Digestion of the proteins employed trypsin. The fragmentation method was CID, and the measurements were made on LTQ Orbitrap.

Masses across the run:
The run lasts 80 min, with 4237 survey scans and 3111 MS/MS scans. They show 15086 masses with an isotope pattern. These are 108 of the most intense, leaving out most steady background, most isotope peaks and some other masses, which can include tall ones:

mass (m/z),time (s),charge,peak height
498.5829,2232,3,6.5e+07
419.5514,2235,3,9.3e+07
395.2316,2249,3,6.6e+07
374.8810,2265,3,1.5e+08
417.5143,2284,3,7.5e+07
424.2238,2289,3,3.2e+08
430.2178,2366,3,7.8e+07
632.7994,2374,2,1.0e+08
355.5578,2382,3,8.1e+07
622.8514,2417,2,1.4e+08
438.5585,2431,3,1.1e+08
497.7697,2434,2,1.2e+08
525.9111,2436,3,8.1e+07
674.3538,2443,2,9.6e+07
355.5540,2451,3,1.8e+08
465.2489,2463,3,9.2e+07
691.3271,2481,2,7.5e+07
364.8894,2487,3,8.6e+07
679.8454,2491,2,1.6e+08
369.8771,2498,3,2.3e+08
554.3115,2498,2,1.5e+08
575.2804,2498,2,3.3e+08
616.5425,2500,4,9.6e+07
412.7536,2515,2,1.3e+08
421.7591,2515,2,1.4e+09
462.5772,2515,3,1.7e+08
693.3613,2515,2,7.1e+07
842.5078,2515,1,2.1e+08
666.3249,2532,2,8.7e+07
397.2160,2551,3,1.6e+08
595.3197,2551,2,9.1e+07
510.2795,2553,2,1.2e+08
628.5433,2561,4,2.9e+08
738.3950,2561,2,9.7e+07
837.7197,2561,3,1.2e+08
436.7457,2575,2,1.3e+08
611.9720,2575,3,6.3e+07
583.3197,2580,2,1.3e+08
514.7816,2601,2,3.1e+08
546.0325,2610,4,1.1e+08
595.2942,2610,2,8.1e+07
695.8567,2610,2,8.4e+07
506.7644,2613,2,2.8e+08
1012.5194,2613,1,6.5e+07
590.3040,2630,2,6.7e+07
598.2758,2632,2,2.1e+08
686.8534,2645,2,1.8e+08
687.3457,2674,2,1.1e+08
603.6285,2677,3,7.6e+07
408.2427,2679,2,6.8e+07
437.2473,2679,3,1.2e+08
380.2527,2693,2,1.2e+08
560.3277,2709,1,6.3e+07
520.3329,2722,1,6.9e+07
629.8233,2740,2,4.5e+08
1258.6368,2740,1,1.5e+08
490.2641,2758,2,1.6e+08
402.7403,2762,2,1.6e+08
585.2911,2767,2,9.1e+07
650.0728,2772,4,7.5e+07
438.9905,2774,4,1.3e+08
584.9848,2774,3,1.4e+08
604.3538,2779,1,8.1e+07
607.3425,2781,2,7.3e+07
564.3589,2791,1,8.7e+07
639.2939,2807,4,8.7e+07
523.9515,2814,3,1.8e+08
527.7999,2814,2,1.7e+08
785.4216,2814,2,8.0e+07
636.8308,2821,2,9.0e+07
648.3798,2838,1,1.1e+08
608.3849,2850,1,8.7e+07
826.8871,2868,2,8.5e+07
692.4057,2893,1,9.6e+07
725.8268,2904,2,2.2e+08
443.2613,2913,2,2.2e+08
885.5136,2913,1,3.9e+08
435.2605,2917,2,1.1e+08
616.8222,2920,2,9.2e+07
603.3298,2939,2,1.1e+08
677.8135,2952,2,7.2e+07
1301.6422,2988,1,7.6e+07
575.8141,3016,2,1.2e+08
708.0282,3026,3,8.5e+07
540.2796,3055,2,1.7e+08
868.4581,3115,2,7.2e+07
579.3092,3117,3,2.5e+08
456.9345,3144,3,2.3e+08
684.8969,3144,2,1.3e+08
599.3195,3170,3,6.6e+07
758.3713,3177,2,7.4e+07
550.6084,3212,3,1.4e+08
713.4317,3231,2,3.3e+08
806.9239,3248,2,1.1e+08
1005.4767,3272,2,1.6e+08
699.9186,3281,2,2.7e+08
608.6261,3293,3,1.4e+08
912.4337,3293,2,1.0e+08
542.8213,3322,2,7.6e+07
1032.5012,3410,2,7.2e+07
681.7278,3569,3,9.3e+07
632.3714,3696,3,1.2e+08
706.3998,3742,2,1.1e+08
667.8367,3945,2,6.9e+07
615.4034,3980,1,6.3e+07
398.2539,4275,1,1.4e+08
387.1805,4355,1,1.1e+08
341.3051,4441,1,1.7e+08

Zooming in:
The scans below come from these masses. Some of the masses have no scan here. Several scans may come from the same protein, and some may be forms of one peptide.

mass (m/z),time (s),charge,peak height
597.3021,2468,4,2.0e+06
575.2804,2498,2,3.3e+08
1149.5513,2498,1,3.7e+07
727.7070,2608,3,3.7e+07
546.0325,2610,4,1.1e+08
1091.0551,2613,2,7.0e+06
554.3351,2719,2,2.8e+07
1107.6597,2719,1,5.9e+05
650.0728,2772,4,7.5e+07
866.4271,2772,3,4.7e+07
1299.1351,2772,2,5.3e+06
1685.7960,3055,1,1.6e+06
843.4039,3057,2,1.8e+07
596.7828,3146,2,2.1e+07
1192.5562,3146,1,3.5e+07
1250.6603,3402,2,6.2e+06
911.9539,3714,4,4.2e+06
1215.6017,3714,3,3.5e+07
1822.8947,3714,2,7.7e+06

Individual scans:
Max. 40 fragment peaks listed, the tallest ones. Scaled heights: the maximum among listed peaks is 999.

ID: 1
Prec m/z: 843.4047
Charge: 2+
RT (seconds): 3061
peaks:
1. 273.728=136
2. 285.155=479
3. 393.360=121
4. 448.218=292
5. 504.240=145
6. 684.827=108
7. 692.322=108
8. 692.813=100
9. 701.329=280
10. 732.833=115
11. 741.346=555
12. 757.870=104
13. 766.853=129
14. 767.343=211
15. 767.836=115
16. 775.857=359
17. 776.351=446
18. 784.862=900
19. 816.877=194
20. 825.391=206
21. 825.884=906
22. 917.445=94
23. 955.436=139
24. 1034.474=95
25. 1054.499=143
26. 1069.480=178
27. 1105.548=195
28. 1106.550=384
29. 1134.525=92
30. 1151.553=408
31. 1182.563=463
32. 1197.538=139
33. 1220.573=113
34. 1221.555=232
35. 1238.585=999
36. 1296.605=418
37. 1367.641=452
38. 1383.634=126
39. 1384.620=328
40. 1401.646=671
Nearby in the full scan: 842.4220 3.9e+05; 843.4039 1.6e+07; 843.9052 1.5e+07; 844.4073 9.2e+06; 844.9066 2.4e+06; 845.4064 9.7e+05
Top hit: NGIYSPHWNLNANSV (99%)
Peaks accounted for: 504.24 -> y(5), 917.45 -> y(8), 1054.50 -> y(9), 1151.55 -> y(10), 1238.59 -> y(11), 1401.65 -> y(12), 701.33 -> y(12)²⁺, 757.87 -> y(13)²⁺, 285.16 -> b(3), 448.22 -> b(4), 955.44 -> b(8), 1069.48 -> b(9), 1182.56 -> b(10), 1296.61 -> b(11), 1367.64 -> b(12), 741.35 -> b(13)²⁺, 784.86 -> b(14)²⁺, 1134.53 -> y(10)-NH3, 1220.57 -> y(11)-H2O, 1221.56 -> y(11)-NH3, 1383.63 -> y(12)-H2O, 1384.62 -> y(12)-NH3, 692.32 -> y(12)-H2O²⁺, 692.81 -> y(12)-NH3²⁺, 732.83 -> b(13)-NH3²⁺, 775.86 -> b(14)-H2O²⁺, 776.35 -> b(14)-NH3²⁺

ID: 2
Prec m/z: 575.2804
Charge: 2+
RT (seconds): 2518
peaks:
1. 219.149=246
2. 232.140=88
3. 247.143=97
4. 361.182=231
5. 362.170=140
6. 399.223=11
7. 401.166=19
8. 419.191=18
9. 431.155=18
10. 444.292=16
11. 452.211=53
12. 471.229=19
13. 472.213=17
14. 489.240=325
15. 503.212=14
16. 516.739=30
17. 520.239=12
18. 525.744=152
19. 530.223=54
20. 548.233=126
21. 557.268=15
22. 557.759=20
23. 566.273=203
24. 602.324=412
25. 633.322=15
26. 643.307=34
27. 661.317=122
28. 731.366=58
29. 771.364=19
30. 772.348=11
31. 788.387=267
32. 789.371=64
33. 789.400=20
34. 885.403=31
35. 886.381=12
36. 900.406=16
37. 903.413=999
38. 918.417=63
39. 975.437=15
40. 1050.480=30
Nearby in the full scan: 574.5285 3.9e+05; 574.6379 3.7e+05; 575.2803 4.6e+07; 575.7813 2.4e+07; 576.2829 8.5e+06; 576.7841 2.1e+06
Top hit: VFDGELQEGR (99%)
Peaks accounted for: 232.14 -> y(2), 361.18 -> y(3), 489.24 -> y(4), 602.32 -> y(5), 731.37 -> y(6), 788.39 -> y(7), 903.41 -> y(8), 452.21 -> y(8)²⁺, 1050.48 -> y(9), 525.74 -> y(9)²⁺, 247.14 -> b(2), 362.17 -> b(3), 419.19 -> b(4), 548.23 -> b(5), 661.32 -> b(6), 789.37 -> b(7), 918.42 -> b(8), 975.44 -> b(9), 471.23 -> y(4)-H2O, 472.21 -> y(4)-NH3, 885.40 -> y(8)-H2O, 886.38 -> y(8)-NH3, 516.74 -> y(9)-H2O²⁺, 530.22 -> b(5)-H2O, 643.31 -> b(6)-H2O, 771.36 -> b(7)-H2O, 772.35 -> b(7)-NH3, 900.41 -> b(8)-H2O, 219.15 -> a(2), 520.24 -> a(5), 633.32 -> a(6), 566.27 -> precursor-H2O²⁺

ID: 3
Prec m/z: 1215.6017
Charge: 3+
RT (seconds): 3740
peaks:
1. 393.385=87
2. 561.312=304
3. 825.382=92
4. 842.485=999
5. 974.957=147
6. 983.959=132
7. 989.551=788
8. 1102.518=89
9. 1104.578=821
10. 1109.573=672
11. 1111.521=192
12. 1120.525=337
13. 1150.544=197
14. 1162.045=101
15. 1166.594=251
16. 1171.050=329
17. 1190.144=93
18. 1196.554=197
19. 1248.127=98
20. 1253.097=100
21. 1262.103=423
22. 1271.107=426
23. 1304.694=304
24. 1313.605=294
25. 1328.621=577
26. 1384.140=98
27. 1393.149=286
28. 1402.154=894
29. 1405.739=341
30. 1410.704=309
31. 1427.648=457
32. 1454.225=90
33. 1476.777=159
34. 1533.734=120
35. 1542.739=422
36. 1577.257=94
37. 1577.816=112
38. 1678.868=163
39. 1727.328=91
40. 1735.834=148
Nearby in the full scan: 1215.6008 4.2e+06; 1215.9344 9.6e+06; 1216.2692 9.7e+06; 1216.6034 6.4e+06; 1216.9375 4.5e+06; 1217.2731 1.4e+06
Top hit: HNIGQTSSPDIYNPQAGSVTTATSLDFPALSWLR (90%)
Peaks accounted for: 561.31 -> y(4), 842.49 -> y(7), 989.55 -> y(8), 1104.58 -> y(9), 1304.69 -> y(11), 1405.74 -> y(12), 1476.78 -> y(13), 1577.82 -> y(14), 1678.87 -> y(15), 1109.57 -> y(21)²⁺, 1166.59 -> y(22)²⁺, 1248.13 -> y(23)²⁺, 1410.70 -> y(26)²⁺, 1454.23 -> y(27)²⁺, 825.38 -> b(8), 1150.54 -> b(11), 1313.61 -> b(12), 1427.65 -> b(13), 983.96 -> b(19)²⁺, 1120.53 -> b(22)²⁺, 1171.05 -> b(23)²⁺, 1271.11 -> b(25)²⁺, 1328.62 -> b(26)²⁺, 1402.15 -> b(27)²⁺, 1542.74 -> b(30)²⁺, 1735.83 -> b(33)²⁺, 974.96 -> b(19)-H2O²⁺, 1111.52 -> b(22)-H2O²⁺, 1162.05 -> b(23)-H2O²⁺, 1262.10 -> b(25)-H2O²⁺, 1393.15 -> b(27)-H2O²⁺, 1533.73 -> b(30)-H2O²⁺, 1577.26 -> b(31)-H2O²⁺, 1727.33 -> b(33)-NH3²⁺

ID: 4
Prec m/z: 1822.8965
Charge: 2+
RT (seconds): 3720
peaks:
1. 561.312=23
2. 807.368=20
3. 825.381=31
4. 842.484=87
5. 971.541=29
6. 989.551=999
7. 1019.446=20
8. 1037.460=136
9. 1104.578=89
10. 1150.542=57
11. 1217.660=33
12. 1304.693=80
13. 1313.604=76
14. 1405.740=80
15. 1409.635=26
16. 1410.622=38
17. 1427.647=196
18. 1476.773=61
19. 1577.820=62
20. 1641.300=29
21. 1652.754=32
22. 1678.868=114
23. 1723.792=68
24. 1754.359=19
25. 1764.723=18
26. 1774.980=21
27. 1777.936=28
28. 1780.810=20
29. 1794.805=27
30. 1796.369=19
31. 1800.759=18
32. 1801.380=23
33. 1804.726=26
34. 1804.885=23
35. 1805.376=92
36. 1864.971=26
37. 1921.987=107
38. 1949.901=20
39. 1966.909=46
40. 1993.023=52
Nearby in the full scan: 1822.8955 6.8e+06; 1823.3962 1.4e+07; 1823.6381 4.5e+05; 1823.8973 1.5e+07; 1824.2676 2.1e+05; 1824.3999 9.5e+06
Same neutral mass as scan 3, at another charge and at about the same time. Shared peaks include that scan's y(7), y(8), y(9), y(11), y(12), y(13), y(14) and y(15).
Top hit: HNIGQTSSPDIYNPQAGSVTTATSLDFPALSWLR (99%)
Peaks accounted for: 561.31 -> y(4), 842.48 -> y(7), 989.55 -> y(8), 1104.58 -> y(9), 1217.66 -> y(10), 1304.69 -> y(11), 1405.74 -> y(12), 1476.77 -> y(13), 1577.82 -> y(14), 1678.87 -> y(15), 1777.94 -> y(16), 1864.97 -> y(17), 1921.99 -> y(18), 1993.02 -> y(19), 1754.36 -> y(33)²⁺, 825.38 -> b(8), 1037.46 -> b(10), 1150.54 -> b(11), 1313.60 -> b(12), 1427.65 -> b(13), 1652.75 -> b(15), 1723.79 -> b(16), 1780.81 -> b(17), 1966.91 -> b(19), 971.54 -> y(8)-H2O, 807.37 -> b(8)-H2O, 1019.45 -> b(10)-H2O, 1409.64 -> b(13)-H2O, 1410.62 -> b(13)-NH3, 1949.90 -> b(19)-NH3

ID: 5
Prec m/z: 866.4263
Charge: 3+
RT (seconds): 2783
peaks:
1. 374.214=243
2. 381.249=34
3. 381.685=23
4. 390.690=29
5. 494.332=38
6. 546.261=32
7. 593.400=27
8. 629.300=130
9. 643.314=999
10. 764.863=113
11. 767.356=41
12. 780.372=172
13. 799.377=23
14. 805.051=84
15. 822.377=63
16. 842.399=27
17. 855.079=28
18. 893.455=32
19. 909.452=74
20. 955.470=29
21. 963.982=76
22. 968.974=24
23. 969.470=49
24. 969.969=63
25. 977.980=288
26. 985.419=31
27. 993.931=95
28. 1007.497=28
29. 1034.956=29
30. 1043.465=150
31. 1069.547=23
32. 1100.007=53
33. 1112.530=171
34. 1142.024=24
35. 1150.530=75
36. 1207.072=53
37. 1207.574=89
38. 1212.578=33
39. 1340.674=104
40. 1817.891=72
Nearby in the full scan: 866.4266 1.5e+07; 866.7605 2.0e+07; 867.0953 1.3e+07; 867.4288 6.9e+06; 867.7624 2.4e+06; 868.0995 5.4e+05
Top hit: AILTLVNNDDRDSYNLHPGDAQR (99%)
Peaks accounted for: 374.21 -> y(3), 546.26 -> y(5), 643.31 -> y(6), 780.37 -> y(7), 390.69 -> y(7)²⁺, 893.46 -> y(8), 1007.50 -> y(9), 629.30 -> y(11)²⁺, 764.86 -> y(13)²⁺, 822.38 -> y(14)²⁺, 993.93 -> y(17)²⁺, 1043.47 -> y(18)²⁺, 1100.01 -> y(19)²⁺, 1150.53 -> y(20)²⁺, 767.36 -> y(20)³⁺, 1207.07 -> y(21)²⁺, 805.05 -> y(21)³⁺, 1069.55 -> b(10), 1340.67 -> b(12), 1817.89 -> b(16), 909.45 -> b(16)²⁺, 977.98 -> b(17)²⁺, 1112.53 -> b(20)²⁺, 381.69 -> y(7)-H2O²⁺, 985.42 -> y(17)-NH3²⁺, 1034.96 -> y(18)-NH3²⁺, 1142.02 -> y(20)-NH3²⁺, 381.25 -> b(4)-H2O, 494.33 -> b(5)-H2O, 593.40 -> b(6)-H2O, 968.97 -> b(17)-H2O²⁺, 969.47 -> b(17)-NH3²⁺, 969.97 -> b(17)-NH3²⁺+i, 1207.57 -> y(21)²⁺+i

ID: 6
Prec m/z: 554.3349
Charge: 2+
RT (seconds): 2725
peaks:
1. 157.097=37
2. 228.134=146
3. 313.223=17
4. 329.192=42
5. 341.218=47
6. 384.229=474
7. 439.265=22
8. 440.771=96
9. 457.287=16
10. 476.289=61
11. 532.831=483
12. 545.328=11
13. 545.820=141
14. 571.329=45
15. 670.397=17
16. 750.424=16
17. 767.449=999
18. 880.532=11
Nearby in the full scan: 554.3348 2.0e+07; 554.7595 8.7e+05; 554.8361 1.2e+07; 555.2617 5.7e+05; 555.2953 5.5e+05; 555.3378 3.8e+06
Top hit: (carb)-LAIPVNKPGR (85%)
Peaks accounted for: 329.19 -> y(3), 457.29 -> y(4), 571.33 -> y(5), 670.40 -> y(6), 767.45 -> y(7), 384.23 -> y(7)²⁺, 880.53 -> y(8), 440.77 -> y(8)²⁺, 476.29 -> y(9)²⁺, 157.10 -> b(1), 228.13 -> b(2), 341.22 -> b(3), 750.42 -> y(7)-NH3, 313.22 -> a(3), 545.33 -> precursor-H2O²⁺, 545.82 -> precursor-NH3²⁺, 439.27 -> PVNK internal

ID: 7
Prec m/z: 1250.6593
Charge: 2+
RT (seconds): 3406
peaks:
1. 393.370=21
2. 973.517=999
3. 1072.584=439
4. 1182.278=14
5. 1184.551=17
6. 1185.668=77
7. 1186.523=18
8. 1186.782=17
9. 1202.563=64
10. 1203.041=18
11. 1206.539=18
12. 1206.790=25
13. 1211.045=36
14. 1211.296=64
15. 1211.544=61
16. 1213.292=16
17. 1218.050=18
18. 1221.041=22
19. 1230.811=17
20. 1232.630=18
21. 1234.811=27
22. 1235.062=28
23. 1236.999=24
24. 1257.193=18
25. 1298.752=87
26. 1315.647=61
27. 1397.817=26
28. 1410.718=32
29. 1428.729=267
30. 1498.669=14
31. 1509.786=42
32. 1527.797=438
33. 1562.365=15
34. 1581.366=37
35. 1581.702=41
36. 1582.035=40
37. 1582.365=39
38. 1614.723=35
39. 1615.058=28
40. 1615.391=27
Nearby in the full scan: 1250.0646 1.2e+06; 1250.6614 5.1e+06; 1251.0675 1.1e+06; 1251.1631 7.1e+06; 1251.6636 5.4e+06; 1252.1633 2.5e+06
Top hit: VFDGELQEGQVLIVPQNFAVAAR (60%)
Peaks accounted for: 973.52 -> y(9), 1072.58 -> y(10), 1185.67 -> y(11), 1298.75 -> y(12), 1397.82 -> y(13), 1202.56 -> b(11), 1315.65 -> b(12), 1428.73 -> b(13), 1527.80 -> b(14), 1184.55 -> b(11)-H2O, 1410.72 -> b(13)-H2O, 1509.79 -> b(14)-H2O

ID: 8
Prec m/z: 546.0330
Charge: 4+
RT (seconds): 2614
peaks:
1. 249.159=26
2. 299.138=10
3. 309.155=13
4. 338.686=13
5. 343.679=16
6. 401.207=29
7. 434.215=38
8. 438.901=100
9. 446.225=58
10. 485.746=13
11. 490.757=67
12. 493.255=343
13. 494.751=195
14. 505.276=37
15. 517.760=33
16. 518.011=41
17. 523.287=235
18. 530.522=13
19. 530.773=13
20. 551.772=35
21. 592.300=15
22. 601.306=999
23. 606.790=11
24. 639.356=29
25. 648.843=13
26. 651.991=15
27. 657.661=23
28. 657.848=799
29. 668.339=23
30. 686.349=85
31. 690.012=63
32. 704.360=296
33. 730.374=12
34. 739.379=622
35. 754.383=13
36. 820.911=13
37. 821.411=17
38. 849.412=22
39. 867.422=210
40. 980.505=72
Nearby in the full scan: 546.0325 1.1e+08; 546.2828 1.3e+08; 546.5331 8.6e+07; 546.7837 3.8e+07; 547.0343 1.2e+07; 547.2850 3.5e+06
Top hit: IPAGTTYYLVNPHDHQNLK (99%)
Peaks accounted for: 639.36 -> y(5), 754.38 -> y(6), 446.23 -> y(7)²⁺, 494.75 -> y(8)²⁺, 551.77 -> y(9)²⁺, 601.31 -> y(10)²⁺, 401.21 -> y(10)³⁺, 657.85 -> y(11)²⁺, 438.90 -> y(11)³⁺, 739.38 -> y(12)²⁺, 493.26 -> y(12)³⁺, 820.91 -> y(13)²⁺, 657.66 -> y(17)³⁺, 690.01 -> y(18)³⁺, 517.76 -> y(18)⁴⁺, 704.36 -> b(7), 867.42 -> b(8), 980.51 -> b(9), 485.75 -> y(8)-H2O²⁺, 592.30 -> y(10)-H2O²⁺, 648.84 -> y(11)-H2O²⁺, 730.37 -> y(12)-H2O²⁺, 523.29 -> b(6)-H2O, 686.35 -> b(7)-H2O, 849.41 -> b(8)-H2O, 518.01 -> y(18)⁴⁺+i, 821.41 -> y(13)²⁺+i

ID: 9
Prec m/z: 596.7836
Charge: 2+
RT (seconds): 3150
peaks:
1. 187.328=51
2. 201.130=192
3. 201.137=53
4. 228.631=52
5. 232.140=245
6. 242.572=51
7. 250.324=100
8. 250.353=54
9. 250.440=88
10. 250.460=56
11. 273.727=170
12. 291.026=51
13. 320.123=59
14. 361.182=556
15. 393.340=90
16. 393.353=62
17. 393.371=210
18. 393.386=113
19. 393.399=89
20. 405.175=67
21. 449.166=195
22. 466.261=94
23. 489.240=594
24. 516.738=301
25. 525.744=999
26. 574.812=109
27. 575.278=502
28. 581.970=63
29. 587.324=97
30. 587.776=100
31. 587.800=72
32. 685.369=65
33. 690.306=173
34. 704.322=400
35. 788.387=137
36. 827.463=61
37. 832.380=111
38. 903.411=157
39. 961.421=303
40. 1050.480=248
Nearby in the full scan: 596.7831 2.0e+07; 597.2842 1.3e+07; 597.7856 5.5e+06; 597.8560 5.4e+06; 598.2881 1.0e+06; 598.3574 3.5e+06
Against scan 2, this peptide measures about 43.01 Da heavier. The peaks in common include scan 2's y(2), y(3), y(4), y(7), y(8), y(9) and y(9)²⁺. Moved by the same mass: that scan's b(3) to 405.18, b(6) to 704.32, b(7) to 832.38, b(8) to 961.42.
Top hit: (carb)-VFDGELQEGR (90%)
Peaks accounted for: 232.14 -> y(2), 361.18 -> y(3), 489.24 -> y(4), 788.39 -> y(7), 903.41 -> y(8), 1050.48 -> y(9), 525.74 -> y(9)²⁺, 405.18 -> b(3), 704.32 -> b(6), 832.38 -> b(7), 961.42 -> b(8), 516.74 -> y(9)-H2O²⁺, 587.78 -> precursor-H2O²⁺, 320.12 -> FDG internal, 449.17 -> FDGE internal

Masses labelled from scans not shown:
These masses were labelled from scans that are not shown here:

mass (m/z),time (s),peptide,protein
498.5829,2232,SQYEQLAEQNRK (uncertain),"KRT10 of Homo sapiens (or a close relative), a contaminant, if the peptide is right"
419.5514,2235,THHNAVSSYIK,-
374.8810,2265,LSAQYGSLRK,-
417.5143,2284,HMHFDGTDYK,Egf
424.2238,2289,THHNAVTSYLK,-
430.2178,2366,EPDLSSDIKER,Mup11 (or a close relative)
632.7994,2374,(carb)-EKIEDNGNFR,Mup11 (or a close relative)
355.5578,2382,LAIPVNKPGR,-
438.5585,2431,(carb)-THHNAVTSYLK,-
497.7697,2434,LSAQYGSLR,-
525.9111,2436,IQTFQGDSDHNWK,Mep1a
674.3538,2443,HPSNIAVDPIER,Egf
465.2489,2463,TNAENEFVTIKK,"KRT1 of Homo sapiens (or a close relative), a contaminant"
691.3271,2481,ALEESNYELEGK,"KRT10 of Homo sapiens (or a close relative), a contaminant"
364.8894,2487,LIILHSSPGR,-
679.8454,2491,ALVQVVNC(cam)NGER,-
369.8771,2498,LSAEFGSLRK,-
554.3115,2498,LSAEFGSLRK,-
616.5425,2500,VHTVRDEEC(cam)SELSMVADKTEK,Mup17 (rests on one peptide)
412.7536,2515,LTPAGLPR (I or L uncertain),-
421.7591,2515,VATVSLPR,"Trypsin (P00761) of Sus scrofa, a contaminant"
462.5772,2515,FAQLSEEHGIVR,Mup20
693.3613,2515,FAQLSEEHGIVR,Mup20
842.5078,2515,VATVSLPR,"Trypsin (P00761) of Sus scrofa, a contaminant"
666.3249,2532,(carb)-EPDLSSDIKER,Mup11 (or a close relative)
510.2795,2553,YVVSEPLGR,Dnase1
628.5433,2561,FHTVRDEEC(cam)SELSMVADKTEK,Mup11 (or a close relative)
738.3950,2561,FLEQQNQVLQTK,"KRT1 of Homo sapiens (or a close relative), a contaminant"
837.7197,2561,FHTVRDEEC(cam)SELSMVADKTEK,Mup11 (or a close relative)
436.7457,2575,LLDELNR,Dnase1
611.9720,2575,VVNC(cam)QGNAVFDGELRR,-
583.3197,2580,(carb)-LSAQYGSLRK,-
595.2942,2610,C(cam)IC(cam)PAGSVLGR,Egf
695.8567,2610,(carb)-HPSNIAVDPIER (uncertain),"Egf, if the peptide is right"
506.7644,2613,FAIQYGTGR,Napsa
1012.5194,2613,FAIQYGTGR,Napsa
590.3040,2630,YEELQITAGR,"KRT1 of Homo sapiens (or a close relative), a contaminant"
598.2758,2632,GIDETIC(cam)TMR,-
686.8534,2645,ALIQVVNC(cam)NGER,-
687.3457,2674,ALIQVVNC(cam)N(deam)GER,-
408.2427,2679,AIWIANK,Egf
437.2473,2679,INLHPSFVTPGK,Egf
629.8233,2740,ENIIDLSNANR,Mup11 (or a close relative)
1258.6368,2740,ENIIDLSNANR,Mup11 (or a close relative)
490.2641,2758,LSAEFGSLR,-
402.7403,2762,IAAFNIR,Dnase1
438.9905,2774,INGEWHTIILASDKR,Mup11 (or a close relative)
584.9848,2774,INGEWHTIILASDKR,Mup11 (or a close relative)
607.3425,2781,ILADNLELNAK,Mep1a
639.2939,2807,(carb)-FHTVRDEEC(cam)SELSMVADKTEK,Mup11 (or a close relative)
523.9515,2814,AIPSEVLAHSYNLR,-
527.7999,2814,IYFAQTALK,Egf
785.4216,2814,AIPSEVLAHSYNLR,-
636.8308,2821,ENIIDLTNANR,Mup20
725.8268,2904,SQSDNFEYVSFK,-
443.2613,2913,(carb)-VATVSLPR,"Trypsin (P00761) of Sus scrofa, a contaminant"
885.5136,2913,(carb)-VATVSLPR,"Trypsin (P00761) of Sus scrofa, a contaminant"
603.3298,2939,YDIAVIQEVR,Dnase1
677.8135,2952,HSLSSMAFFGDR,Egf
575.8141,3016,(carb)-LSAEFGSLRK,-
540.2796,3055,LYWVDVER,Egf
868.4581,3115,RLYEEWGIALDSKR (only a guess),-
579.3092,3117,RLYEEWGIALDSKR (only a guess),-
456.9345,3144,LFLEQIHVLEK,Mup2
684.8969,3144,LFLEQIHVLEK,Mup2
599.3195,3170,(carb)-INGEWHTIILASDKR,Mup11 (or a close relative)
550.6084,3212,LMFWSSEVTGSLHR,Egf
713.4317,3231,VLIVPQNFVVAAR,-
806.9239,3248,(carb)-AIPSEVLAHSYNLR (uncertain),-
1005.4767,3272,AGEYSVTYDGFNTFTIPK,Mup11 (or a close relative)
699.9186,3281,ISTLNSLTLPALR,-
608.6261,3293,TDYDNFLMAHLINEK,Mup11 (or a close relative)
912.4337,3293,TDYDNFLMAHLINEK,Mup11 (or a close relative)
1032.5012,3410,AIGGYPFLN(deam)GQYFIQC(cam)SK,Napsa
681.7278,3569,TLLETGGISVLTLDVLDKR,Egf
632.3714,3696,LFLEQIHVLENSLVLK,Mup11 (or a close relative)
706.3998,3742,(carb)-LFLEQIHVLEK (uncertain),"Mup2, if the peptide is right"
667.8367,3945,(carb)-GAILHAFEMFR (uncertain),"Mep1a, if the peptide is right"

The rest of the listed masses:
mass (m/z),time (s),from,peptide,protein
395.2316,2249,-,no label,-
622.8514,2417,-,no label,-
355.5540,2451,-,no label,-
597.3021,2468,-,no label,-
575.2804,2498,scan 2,VFDGELQEGR,-
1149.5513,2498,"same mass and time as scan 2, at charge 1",VFDGELQEGR,-
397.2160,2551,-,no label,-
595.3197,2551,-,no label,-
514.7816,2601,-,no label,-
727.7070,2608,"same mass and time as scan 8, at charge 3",IPAGTTYYLVNPHDHQNLK,-
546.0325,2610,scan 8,IPAGTTYYLVNPHDHQNLK,-
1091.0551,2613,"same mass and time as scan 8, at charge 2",IPAGTTYYLVNPHDHQNLK,-
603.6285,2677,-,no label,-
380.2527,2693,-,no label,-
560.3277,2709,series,"probably an ethoxylated polymer, one of a series with steps of C2H4O",-
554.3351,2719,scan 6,(carb)-LAIPVNKPGR,-
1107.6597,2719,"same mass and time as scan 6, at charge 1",(carb)-LAIPVNKPGR,-
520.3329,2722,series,"probably an ethoxylated polymer, one of a series with steps of C2H4O",-
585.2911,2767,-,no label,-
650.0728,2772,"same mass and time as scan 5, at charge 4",AILTLVNNDDRDSYNLHPGDAQR,-
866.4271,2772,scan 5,AILTLVNNDDRDSYNLHPGDAQR,-
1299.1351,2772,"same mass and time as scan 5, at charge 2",AILTLVNNDDRDSYNLHPGDAQR,-
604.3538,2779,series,"probably an ethoxylated polymer, one of a series with steps of C2H4O",-
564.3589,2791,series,"probably an ethoxylated polymer, one of a series with steps of C2H4O",-
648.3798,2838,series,"probably an ethoxylated polymer, one of a series with steps of C2H4O",-
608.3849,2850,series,"probably an ethoxylated polymer, one of a series with steps of C2H4O",-
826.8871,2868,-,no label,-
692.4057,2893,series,"probably an ethoxylated polymer, one of a series with steps of C2H4O",-
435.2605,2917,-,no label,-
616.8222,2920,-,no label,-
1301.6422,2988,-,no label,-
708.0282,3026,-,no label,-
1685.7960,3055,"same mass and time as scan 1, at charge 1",NGIYSPHWNLNANSV,-
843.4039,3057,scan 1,NGIYSPHWNLNANSV,-
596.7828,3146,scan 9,(carb)-VFDGELQEGR,-
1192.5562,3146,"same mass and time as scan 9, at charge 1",(carb)-VFDGELQEGR,-
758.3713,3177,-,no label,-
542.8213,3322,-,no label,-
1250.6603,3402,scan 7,VFDGELQEGQVLIVPQNFAVAAR (uncertain),-
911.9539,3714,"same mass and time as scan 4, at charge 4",HNIGQTSSPDIYNPQAGSVTTATSLDFPALSWLR,-
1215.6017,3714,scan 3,HNIGQTSSPDIYNPQAGSVTTATSLDFPALSWLR,-
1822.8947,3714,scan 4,HNIGQTSSPDIYNPQAGSVTTATSLDFPALSWLR,-
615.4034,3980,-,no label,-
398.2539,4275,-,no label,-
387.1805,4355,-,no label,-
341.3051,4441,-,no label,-